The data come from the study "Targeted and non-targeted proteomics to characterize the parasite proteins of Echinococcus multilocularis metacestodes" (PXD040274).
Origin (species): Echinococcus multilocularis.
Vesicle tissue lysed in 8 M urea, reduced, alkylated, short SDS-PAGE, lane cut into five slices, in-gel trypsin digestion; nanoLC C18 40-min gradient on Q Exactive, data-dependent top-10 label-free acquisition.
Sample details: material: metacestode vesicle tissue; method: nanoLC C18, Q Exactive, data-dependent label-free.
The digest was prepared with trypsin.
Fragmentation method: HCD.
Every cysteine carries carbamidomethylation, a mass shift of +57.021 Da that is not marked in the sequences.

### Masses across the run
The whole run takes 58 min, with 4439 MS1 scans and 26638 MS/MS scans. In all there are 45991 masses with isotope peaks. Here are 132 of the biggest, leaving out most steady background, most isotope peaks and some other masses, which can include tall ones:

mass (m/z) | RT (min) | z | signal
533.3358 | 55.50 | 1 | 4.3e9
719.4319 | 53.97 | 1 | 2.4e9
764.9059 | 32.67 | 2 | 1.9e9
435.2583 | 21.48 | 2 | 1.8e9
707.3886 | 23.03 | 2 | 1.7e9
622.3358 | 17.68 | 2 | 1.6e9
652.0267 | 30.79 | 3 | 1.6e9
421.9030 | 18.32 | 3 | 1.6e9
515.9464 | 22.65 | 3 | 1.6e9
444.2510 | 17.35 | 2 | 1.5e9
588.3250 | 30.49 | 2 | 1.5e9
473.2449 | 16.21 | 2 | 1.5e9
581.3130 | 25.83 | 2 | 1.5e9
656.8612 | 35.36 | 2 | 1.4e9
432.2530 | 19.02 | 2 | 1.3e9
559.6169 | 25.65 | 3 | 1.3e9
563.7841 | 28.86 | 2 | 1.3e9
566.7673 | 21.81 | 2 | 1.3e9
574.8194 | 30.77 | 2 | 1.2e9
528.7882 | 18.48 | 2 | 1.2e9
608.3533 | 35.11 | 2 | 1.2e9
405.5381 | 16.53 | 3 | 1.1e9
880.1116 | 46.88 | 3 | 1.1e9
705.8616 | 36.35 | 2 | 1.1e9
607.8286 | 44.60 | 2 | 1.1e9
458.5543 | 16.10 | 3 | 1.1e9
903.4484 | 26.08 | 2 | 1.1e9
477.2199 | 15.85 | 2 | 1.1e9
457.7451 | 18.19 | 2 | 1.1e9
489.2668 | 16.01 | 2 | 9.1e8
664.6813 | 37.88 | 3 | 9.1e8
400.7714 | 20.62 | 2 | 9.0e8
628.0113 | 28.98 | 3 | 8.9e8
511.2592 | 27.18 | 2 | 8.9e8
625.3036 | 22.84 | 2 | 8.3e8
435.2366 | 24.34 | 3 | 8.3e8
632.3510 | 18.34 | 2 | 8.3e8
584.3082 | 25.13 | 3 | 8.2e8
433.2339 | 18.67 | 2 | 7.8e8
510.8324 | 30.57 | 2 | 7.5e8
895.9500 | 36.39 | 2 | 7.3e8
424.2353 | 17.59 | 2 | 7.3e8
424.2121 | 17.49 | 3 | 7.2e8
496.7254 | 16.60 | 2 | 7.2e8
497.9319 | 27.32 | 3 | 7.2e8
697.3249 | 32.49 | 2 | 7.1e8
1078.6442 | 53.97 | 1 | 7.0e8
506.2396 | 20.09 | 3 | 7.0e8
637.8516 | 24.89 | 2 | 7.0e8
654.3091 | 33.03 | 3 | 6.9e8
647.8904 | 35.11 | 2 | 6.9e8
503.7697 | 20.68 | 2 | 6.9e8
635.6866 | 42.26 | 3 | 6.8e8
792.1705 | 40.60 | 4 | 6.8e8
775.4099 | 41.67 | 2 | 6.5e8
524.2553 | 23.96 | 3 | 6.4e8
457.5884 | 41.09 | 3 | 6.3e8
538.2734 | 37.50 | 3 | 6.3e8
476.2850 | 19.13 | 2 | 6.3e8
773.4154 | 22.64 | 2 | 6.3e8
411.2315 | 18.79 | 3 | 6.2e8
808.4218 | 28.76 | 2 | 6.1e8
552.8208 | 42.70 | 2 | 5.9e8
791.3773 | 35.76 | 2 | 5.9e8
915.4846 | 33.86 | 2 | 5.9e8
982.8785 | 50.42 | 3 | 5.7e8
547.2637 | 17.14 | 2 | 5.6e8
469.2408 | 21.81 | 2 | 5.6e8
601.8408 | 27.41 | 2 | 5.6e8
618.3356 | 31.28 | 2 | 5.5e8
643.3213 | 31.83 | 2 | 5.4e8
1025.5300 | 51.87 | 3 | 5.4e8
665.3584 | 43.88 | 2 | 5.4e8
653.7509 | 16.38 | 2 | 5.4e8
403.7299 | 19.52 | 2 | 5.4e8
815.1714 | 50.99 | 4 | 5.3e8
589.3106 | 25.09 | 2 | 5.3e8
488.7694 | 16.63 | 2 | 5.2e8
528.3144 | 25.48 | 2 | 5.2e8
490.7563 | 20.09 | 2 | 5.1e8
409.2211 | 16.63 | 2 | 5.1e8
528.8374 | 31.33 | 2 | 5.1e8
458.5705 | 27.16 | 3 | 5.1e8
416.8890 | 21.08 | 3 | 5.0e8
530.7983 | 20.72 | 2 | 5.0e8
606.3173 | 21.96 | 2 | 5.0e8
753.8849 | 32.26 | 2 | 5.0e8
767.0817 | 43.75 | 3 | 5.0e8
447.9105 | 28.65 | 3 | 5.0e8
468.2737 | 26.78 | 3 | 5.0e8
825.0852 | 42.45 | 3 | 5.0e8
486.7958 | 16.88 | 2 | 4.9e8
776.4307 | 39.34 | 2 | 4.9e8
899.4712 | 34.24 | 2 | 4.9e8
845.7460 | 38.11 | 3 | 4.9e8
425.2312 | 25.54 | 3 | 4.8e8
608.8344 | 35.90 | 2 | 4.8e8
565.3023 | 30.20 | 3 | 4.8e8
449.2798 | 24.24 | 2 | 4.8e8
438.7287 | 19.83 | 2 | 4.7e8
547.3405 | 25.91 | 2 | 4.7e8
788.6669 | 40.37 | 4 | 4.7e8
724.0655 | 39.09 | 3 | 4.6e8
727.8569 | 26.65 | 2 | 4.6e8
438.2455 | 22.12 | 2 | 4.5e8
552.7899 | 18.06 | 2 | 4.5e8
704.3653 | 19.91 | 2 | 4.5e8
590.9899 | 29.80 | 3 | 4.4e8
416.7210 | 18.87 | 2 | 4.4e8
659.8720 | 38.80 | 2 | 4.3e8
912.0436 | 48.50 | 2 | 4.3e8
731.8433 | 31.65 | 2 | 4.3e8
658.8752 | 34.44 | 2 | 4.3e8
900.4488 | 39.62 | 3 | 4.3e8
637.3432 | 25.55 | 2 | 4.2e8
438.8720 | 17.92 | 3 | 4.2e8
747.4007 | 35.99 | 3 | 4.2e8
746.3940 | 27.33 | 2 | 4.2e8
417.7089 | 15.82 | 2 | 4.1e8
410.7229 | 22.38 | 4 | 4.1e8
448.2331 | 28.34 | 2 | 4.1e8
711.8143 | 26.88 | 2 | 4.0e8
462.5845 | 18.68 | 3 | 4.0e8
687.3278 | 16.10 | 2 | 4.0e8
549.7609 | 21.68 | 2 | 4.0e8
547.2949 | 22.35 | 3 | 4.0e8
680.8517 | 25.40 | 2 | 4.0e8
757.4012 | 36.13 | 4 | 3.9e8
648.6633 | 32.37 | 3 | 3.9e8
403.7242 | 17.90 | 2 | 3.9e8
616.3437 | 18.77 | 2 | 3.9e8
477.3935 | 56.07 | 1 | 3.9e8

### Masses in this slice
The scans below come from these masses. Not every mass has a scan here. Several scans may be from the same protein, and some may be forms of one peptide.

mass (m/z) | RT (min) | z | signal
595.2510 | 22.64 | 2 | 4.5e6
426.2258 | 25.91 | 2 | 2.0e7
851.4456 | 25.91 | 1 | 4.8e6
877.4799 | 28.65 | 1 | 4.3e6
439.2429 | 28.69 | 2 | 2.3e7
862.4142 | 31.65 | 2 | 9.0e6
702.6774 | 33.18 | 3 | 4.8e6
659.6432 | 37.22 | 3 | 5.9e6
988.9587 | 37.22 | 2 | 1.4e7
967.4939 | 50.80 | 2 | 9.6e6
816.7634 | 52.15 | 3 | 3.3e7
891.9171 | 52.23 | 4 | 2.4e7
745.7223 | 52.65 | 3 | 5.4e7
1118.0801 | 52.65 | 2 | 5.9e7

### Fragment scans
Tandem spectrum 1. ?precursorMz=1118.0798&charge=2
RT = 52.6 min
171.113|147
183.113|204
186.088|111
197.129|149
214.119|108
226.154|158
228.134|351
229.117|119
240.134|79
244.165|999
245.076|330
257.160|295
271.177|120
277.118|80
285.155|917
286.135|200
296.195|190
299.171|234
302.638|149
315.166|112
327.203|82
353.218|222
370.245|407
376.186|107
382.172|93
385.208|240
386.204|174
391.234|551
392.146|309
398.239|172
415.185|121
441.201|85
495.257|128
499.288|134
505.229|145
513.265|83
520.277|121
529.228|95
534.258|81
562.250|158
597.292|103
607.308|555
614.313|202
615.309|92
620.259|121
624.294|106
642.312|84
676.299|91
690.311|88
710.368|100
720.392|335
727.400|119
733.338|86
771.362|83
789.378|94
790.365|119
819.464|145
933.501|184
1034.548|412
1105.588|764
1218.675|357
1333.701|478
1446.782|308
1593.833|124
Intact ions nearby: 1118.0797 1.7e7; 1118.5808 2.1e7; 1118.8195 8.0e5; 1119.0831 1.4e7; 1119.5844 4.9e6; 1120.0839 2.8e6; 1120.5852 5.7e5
Suggested sequence: GAVGIDEFLDIATNVLSEFPK [very high, 99%]
Source protein: Sarcoplasmic calcium binding protein (EmuJ_000184100, A0A087W0L2)
Annotation: {"int AV": 171.113, "int NV": 214.119, "y2-H2O": 226.154, "b3": 228.134, "int ID": 229.117, "y2": 244.165, "int DE": 245.076, "a4": 257.160, "int EF": 277.118, "b4": 285.155, "int TNV": 315.166, "int NVL": 327.203, "a5": 370.245, "int FLD": 376.186, "int VGID": 385.208, "int ATNV": 386.204, "y3": 391.234, "int DEF": 392.146, "b5": 398.239, "int GIDE": 415.185, "b6-H2O": 495.257, "int IDEF": 505.229, "b6": 513.265, "y4": 520.277, "y5": 607.308, "a7": 614.313, "b7-H2O": 624.294, "b7": 642.312, "y6": 720.392, "b8-H2O": 771.362, "b8": 789.378, "y7": 819.464, "y8": 933.501, "y9": 1034.548, "y10": 1105.588, "y11": 1218.675, "y12": 1333.701, "y13": 1446.782}

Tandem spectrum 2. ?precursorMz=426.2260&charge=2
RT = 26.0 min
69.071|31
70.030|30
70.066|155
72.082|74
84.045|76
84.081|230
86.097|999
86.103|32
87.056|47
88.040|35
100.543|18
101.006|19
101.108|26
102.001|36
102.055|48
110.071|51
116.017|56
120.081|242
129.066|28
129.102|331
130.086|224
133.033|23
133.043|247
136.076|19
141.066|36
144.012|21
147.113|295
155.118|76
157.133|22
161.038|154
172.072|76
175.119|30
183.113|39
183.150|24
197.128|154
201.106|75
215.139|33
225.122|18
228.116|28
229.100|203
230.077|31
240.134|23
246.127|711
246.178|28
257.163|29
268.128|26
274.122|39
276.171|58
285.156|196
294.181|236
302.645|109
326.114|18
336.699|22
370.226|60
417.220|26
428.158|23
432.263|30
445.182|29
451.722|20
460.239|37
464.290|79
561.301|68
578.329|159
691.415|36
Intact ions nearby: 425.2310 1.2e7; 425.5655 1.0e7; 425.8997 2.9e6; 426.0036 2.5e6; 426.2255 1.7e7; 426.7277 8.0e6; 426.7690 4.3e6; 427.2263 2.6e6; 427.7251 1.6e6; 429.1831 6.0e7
Suggested sequence: CINGLFK [very high, 99%]
Source protein: Sarcoplasmic calcium binding protein (EmuJ_000184100, A0A087W0L2)
Annotation: {"K-NH3 immonium": 84.081, "L/I immonium": 86.097, "N immonium": 87.056, "K immonium": 101.108, "F immonium": 120.081, "y1-H2O": 129.102, "y1-NH3": 130.086, "a1": 133.043, "y1": 147.113, "int NG": 172.072, "a2": 246.127, "b2": 274.122, "y2-H2O": 276.171, "int ING": 285.156, "y2": 294.181, "precursor-H2O^2": 417.220, "b4-NH3": 428.158, "b4": 445.182, "y4": 464.290, "y5-NH3": 561.301, "y5": 578.329, "y6": 691.415}

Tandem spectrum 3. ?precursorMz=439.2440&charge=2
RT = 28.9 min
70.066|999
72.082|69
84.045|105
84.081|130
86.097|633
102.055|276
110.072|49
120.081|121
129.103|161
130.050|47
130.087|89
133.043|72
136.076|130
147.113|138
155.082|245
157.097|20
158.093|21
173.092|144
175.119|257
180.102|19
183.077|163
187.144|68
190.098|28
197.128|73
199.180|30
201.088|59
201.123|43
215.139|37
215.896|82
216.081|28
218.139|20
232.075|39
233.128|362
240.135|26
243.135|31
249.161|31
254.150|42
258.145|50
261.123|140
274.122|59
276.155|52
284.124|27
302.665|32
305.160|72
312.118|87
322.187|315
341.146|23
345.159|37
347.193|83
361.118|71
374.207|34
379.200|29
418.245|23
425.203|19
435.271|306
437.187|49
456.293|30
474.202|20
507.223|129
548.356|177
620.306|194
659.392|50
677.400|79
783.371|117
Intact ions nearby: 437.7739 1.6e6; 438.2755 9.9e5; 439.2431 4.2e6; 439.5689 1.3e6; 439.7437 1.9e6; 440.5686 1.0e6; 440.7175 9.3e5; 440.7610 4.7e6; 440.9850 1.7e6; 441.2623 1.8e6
Suggested sequence: EAELLFR [very high, 99%]
Source protein: Sarcoplasmic calcium binding protein (EmuJ_000184100, A0A087W0L2)
Annotation: {"E-H2O immonium": 84.045, "L/I immonium": 86.097, "a1": 102.055, "F immonium": 120.081, "y1-NH3": 158.093, "a2": 173.092, "y1": 175.119, "b2-H2O": 183.077, "b2": 201.088, "y2-NH3": 305.160, "b3-H2O": 312.118, "y2": 322.187, "y3-NH3": 418.245, "b4-H2O": 425.203, "y3": 435.271, "y4": 548.356, "y5-H2O": 659.392, "y5": 677.400}

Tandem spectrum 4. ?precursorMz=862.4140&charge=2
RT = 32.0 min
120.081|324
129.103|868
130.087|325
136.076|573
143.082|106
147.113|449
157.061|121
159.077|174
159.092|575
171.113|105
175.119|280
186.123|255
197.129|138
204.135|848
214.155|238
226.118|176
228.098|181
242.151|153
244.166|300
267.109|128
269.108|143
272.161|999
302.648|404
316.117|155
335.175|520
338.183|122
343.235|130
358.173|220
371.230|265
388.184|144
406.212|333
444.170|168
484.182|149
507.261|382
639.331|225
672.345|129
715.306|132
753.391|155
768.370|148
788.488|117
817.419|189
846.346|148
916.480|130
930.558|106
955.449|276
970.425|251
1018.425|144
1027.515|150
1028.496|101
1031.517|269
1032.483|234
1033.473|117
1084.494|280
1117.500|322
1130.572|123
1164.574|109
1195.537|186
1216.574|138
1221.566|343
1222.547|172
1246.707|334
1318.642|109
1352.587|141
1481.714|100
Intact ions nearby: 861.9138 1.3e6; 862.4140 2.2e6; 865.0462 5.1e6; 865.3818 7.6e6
Suggested sequence: TGIVMHESDFVTAMGK at M+1 [very high, 99%]
Source protein: Sarcoplasmic calcium binding protein (EmuJ_000184100, A0A087W0L2)
Annotation: {"F immonium": 120.081, "y1-H2O": 129.103, "y1-NH3": 130.087, "y1": 147.113, "b2": 159.077, "int GI": 171.113, "y2-H2O": 186.123, "y2": 204.135, "a3": 244.166, "int HE": 267.109, "int MH": 269.108, "b3": 272.161, "y3": 335.175, "a4": 343.235, "b4": 371.230, "y4": 406.212, "y5": 507.261, "b6": 639.331, "y7": 753.391, "b7": 768.370, "y9": 955.449, "b9": 970.425, "y10": 1084.494, "b10": 1117.500, "b11": 1216.574, "y11": 1221.566, "y12": 1352.587}

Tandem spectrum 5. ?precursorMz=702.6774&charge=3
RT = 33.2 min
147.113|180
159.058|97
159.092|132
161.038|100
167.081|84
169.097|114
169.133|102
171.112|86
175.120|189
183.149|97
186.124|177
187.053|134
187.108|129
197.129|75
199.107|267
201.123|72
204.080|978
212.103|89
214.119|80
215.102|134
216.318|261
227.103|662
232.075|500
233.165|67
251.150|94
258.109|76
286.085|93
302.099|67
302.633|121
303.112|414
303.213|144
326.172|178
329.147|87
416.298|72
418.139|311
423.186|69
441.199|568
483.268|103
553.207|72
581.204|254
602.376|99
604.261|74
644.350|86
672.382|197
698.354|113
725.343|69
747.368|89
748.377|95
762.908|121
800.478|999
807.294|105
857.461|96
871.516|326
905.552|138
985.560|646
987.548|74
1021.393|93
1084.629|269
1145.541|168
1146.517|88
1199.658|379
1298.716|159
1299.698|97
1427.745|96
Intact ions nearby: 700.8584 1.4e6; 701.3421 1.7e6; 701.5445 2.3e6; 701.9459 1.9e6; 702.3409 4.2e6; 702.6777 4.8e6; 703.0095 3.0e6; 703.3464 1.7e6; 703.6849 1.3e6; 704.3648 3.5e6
Suggested sequence: CAADYPEVDVNAPTWIRK at M+1 [very high, 99%]
Source protein: Sarcoplasmic calcium binding protein (EmuJ_000184100, A0A087W0L2)
Annotation: {"y1": 147.113, "W immonium": 159.092, "int AP": 169.097, "int PT-CO": 171.112, "int VN-CO": 186.124, "int VD-CO": 187.108, "int PT": 199.107, "a2": 204.080, "int VN": 214.119, "int VD": 215.102, "int PE": 227.103, "b2": 232.075, "int AAD": 258.109, "b3": 303.112, "y2": 303.213, "int PEV": 326.172, "int DVN": 329.147, "y3": 416.298, "b4": 418.139, "int PEVD": 441.199, "a5": 553.207, "b5": 581.204, "y4": 602.376, "y13^2": 762.908, "y6": 800.478, "b7": 807.294, "y7": 871.516, "y8": 985.560, "b9": 1021.393, "y9": 1084.629, "y10": 1199.658, "y11": 1298.716}

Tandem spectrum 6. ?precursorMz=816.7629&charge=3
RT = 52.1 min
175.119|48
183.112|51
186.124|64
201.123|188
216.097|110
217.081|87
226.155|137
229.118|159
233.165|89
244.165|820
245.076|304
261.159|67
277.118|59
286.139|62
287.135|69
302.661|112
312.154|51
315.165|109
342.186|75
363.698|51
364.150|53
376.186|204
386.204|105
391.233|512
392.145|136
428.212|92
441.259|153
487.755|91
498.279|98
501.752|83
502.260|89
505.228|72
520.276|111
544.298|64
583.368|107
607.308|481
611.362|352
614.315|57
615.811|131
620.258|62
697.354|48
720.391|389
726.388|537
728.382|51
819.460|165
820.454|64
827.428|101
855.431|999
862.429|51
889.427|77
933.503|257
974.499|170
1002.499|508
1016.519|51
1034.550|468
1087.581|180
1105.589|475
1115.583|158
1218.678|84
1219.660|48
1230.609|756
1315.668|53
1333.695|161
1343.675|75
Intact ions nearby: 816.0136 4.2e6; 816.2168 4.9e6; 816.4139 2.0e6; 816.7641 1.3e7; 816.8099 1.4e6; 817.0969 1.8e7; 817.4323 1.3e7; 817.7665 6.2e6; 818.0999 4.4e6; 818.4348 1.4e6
Compared with scan 1, this peptide measures about 213.12 Da heavier. Shared peaks include that scan's y5, y6, y7, y8, y9, y10, y11 and y12. Shifted by that mass: scan 1's b3 to 441.259 (b5 here), b4 to 498.279 (b6 here), b5 to 611.362 (b7 here), b6 to 726.388 (b8 here), b7 to 855.431 (b9 here).
Suggested sequence: GRGAVGIDEFLDIATNVLSEFPK [very high, 99%]
Source protein: Sarcoplasmic calcium binding protein (EmuJ_000184100, A0A087W0L2)
Annotation: {"int LS-H2O": 183.112, "int LS": 201.123, "int TN": 216.097, "int SE": 217.081, "y2-H2O": 226.155, "int ID": 229.118, "int FL-CO": 233.165, "y2": 244.165, "int DE": 245.076, "int FL": 261.159, "int EF": 277.118, "int GID": 286.139, "int ATN": 287.135, "int TNV": 315.165, "b4": 342.186, "b8^2": 363.698, "int SEF": 364.150, "int FLD": 376.186, "int ATNV": 386.204, "y3": 391.233, "int DEF": 392.145, "b5": 441.259, "b6": 498.279, "b10^2": 501.752, "y4-H2O": 502.260, "int IDEF": 505.228, "y4": 520.276, "a7": 583.368, "y5": 607.308, "b7": 611.362, "b12^2": 615.811, "y6": 720.391, "b8": 726.388, "y7": 819.460, "b9": 855.431, "y8": 933.503, "a10": 974.499, "b10": 1002.499, "y9": 1034.550, "y10-H2O": 1087.581, "y10": 1105.589, "b11": 1115.583, "y11": 1218.678, "b12": 1230.609, "y12": 1333.695}

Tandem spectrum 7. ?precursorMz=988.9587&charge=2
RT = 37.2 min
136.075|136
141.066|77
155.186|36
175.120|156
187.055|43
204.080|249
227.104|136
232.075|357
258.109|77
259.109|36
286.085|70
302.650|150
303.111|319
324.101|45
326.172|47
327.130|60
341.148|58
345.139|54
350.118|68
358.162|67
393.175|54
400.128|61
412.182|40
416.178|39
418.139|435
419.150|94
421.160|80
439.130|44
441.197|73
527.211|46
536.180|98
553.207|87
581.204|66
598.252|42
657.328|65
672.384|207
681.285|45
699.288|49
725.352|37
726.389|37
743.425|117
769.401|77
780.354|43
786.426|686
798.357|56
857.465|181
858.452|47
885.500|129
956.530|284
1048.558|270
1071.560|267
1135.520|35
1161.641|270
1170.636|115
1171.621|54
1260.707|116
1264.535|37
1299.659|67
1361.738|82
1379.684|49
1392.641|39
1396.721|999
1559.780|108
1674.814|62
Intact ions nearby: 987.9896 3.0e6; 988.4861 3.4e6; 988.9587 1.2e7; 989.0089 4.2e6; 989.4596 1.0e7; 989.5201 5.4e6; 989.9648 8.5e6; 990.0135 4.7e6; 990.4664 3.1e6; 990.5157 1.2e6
Suggested sequence: CAADYPEVDVNAPTWIR [very high, 99%]
Source protein: Sarcoplasmic calcium binding protein (EmuJ_000184100, A0A087W0L2)
Annotation: {"Y immonium": 136.075, "y1": 175.120, "a2": 204.080, "int PE": 227.104, "b2": 232.075, "int AAD": 258.109, "b3": 303.111, "int PEV": 326.172, "b4-H2O": 400.128, "b4": 418.139, "int PEVD": 441.197, "a5": 553.207, "b5": 581.204, "y5": 672.384, "y6-NH3": 726.389, "y6": 743.425, "y7": 857.465, "y8": 956.530, "y9": 1071.560, "y10": 1170.636, "y11": 1299.659, "y12-NH3": 1379.684, "y12": 1396.721, "y13": 1559.780, "y14": 1674.814}
Likely interfering peptide: EATGADATVIYVPPQFAAR/2 at m/z 989.01, with y7 786.426, y8 885.500, y9 1048.558, y10 1161.641, y11 1260.707

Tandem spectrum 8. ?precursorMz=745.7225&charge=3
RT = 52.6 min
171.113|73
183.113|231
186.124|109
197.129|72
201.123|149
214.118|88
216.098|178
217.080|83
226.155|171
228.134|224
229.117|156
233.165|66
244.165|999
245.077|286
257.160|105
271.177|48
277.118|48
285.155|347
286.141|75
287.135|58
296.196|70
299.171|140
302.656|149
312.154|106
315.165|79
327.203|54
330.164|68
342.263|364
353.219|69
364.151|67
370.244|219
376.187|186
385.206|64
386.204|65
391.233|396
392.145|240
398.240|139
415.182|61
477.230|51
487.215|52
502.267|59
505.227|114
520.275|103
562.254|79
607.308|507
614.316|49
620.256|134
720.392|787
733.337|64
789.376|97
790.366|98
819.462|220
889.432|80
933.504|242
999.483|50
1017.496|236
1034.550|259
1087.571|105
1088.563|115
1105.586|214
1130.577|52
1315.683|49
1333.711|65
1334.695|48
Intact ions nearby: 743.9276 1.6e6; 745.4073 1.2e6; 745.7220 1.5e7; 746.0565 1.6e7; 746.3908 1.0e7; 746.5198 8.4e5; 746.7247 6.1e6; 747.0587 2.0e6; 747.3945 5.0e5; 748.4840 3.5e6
Same neutral mass as scan 1, at another charge and at about the same time. Recurring here: scan 1's y3, y4, y5, y6, y7, y8, y9 and y10.
Suggested sequence: GAVGIDEFLDIATNVLSEFPK [very high, 99%]
Source protein: Sarcoplasmic calcium binding protein (EmuJ_000184100, A0A087W0L2)
Annotation: {"int AV": 171.113, "int LS-H2O": 183.113, "int NV-CO": 186.124, "int LS": 201.123, "int NV": 214.118, "int TN": 216.098, "int SE": 217.080, "y2-H2O": 226.155, "b3": 228.134, "int ID": 229.117, "y2": 244.165, "int DE": 245.077, "a4": 257.160, "int EF": 277.118, "b4": 285.155, "int GID": 286.141, "int ATN": 287.135, "int LSE-H2O": 312.154, "int TNV": 315.165, "int NVL": 327.203, "int LSE": 330.164, "int SEF": 364.151, "a5": 370.244, "int FLD": 376.187, "int VGID": 385.206, "int ATNV": 386.204, "y3": 391.233, "int DEF": 392.145, "b5": 398.240, "int GIDE": 415.182, "y4-H2O": 502.267, "int IDEF": 505.227, "y4": 520.275, "y5": 607.308, "y6": 720.392, "b8": 789.376, "y7": 819.462, "y8": 933.504, "b10-H2O": 999.483, "b10": 1017.496, "y9": 1034.550, "y10-H2O": 1087.571, "y10-NH3": 1088.563, "y10": 1105.586, "b11": 1130.577, "y12-H2O": 1315.683}

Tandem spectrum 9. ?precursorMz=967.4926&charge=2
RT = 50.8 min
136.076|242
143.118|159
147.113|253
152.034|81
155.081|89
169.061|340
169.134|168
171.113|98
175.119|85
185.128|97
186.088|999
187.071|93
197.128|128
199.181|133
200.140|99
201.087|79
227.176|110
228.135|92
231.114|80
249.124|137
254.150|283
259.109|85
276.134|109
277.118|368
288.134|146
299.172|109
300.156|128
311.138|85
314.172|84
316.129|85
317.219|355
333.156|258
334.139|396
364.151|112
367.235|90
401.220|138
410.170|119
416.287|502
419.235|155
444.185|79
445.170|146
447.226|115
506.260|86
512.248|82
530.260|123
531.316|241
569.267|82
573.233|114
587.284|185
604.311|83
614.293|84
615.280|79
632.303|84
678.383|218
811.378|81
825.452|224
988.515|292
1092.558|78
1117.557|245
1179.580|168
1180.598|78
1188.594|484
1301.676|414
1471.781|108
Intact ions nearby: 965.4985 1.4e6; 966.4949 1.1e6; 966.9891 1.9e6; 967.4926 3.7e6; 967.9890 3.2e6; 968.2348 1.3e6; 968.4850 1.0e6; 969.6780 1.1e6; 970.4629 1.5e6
Suggested sequence: GQFEGILAEYFFDVGIK at M+1 [very high, 99%]
Source protein: Sarcoplasmic calcium binding protein (EmuJ_000184100, A0A087W0L2)
Annotation: {"Y immonium": 136.076, "int GI-CO": 143.118, "y1": 147.113, "b2-NH3": 169.061, "int GI": 171.113, "int LA": 185.128, "b2": 186.088, "int EG": 187.071, "int IL-CO": 199.181, "int AE": 201.087, "int IL": 227.176, "int FE-CO": 249.124, "int FE-H2O": 259.109, "int QF": 276.134, "int FE": 277.118, "int EGI": 300.156, "int YF": 311.138, "int LAE": 314.172, "b3-NH3": 316.129, "y3": 317.219, "b3": 333.156, "int FEG": 334.139, "int AEY": 364.151, "int FFD": 410.170, "y4": 416.287, "b4-H2O": 444.185, "b4-NH3": 445.170, "int FEGI": 447.226, "y5": 531.316, "int YFFD": 573.233, "a6": 604.311, "b6-H2O": 614.293, "b6-NH3": 615.280, "b6": 632.303, "y6": 678.383, "y7": 825.452, "y8": 988.515, "y9": 1117.557, "y10": 1188.594, "y11": 1301.676, "y13": 1471.781}

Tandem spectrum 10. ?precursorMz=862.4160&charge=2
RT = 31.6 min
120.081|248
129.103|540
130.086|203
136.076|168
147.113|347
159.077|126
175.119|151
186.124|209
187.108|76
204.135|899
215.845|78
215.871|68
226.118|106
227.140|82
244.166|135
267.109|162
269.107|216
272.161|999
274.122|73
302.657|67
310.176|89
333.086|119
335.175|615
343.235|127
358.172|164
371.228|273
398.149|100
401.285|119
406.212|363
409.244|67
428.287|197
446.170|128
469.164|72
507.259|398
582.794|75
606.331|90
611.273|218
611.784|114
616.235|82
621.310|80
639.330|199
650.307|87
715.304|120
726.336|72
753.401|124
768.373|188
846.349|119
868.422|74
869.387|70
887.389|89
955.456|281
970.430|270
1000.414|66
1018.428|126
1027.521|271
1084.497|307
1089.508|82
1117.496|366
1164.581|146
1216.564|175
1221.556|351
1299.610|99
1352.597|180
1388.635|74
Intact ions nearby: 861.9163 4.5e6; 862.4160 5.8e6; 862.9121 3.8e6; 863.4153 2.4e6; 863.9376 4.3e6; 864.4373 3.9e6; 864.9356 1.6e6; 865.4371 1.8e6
Suggested sequence: TGIVMHESDFVTAMGK at M+1 [very high, 99%]
Source protein: Sarcoplasmic calcium binding protein (EmuJ_000184100, A0A087W0L2)
Annotation: {"F immonium": 120.081, "y1-H2O": 129.103, "y1-NH3": 130.086, "y1": 147.113, "b2": 159.077, "y2-H2O": 186.124, "y2-NH3": 187.108, "y2": 204.135, "a3": 244.166, "int HE": 267.109, "int MH": 269.107, "b3": 272.161, "y3": 335.175, "a4": 343.235, "b4": 371.228, "int MHE": 398.149, "y4": 406.212, "y5": 507.259, "y6": 606.331, "b6": 639.330, "b12-H2O^2": 650.307, "y13^2": 726.336, "y7": 753.401, "b7": 768.373, "y8": 868.422, "y9": 955.456, "b9": 970.430, "y10": 1084.497, "a10": 1089.508, "b10": 1117.496, "b11": 1216.564, "y11": 1221.556, "b12-H2O": 1299.610, "y12": 1352.597}

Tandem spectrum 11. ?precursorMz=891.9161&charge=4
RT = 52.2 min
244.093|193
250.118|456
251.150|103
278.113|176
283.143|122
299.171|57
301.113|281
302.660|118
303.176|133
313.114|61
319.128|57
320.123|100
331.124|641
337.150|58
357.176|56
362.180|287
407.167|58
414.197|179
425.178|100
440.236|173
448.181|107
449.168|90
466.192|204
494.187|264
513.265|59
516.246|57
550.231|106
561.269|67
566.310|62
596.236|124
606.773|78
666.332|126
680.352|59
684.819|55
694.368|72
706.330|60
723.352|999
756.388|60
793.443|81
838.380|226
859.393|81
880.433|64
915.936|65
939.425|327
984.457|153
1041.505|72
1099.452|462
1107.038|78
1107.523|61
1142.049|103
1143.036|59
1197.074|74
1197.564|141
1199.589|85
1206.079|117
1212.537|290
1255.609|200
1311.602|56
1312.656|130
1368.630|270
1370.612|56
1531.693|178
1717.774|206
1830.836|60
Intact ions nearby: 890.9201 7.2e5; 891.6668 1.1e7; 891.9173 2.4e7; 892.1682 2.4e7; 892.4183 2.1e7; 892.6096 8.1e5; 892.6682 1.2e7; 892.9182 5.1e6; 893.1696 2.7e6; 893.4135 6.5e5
Suggested sequence: SENYFGDQLVQAMIHLWYGVICTDGPEHQR at M+1 [high, 90%]; SENYFGDQ[Deamidated]LVQAMIHLWYGVICTDGPEHQR [very low, 5%]
Source protein: Sarcoplasmic calcium binding protein (EmuJ_000184100, A0A087W0L2)
Annotation (best match): {"int EN": 244.093, "int NY-CO": 250.118, "int IH": 251.150, "int NY": 278.113, "int VQA": 299.171, "int GDQ": 301.113, "y2": 303.176, "b3-H2O": 313.114, "int FGD": 320.123, "b3": 331.124, "int DQL": 357.176, "y6^2": 362.180, "int WYG": 407.167, "int GDQL": 414.197, "int NYF": 425.178, "y3": 440.236, "int FGDQ": 448.181, "a4": 466.192, "b4": 494.187, "y9^2": 550.231, "y10^2": 606.773, "y5": 666.332, "y12^2": 684.819, "y6-NH3": 706.330, "y6": 723.352, "y7": 838.380, "y14^2": 859.393, "y15^2": 915.936, "y8": 939.425, "y16^2": 984.457, "y9": 1099.452, "y19^2": 1142.049, "y20-H2O^2": 1197.074, "y20-NH3^2": 1197.564, "y20^2": 1206.079, "y10": 1212.537, "y21^2": 1255.609, "y11": 1311.602, "y12": 1368.630, "y13": 1531.693, "y14": 1717.774, "y15": 1830.836}

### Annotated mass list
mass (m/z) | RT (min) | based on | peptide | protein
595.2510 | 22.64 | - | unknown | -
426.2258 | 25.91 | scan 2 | CINGLFK | Sarcoplasmic calcium binding protein (A0A087W0L2)
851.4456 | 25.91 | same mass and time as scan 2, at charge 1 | CINGLFK | Sarcoplasmic calcium binding protein (A0A087W0L2)
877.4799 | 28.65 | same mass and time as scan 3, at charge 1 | EAELLFR | Sarcoplasmic calcium binding protein (A0A087W0L2)
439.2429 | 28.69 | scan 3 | EAELLFR | Sarcoplasmic calcium binding protein (A0A087W0L2)
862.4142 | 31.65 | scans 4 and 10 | TGIVMHESDFVTAMGK at M+1 | Sarcoplasmic calcium binding protein (A0A087W0L2)
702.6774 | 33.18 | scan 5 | CAADYPEVDVNAPTWIRK at M+1 | Sarcoplasmic calcium binding protein (A0A087W0L2)
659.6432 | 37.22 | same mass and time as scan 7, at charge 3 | CAADYPEVDVNAPTWIR | Sarcoplasmic calcium binding protein (A0A087W0L2)
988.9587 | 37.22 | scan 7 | CAADYPEVDVNAPTWIR | Sarcoplasmic calcium binding protein (A0A087W0L2)
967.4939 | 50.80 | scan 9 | GQFEGILAEYFFDVGIK at M+1 | Sarcoplasmic calcium binding protein (A0A087W0L2)
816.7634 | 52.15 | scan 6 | GRGAVGIDEFLDIATNVLSEFPK | Sarcoplasmic calcium binding protein (A0A087W0L2)
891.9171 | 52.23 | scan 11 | SENYFGDQLVQAMIHLWYGVICTDGPEHQR at M+1 | Sarcoplasmic calcium binding protein (A0A087W0L2)
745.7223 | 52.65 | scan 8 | GAVGIDEFLDIATNVLSEFPK | Sarcoplasmic calcium binding protein (A0A087W0L2)
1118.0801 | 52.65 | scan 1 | GAVGIDEFLDIATNVLSEFPK | Sarcoplasmic calcium binding protein (A0A087W0L2)

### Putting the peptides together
- Scans 1, 2, 3, 4, 5, 6, 7, 8, 9, 10 and 11: 9 peptides of Sarcoplasmic calcium binding protein (EmuJ_000184100, A0A087W0L2). These scans cover residues 5-22, 34-109, 150-156 and 169-185 of its 396 residues.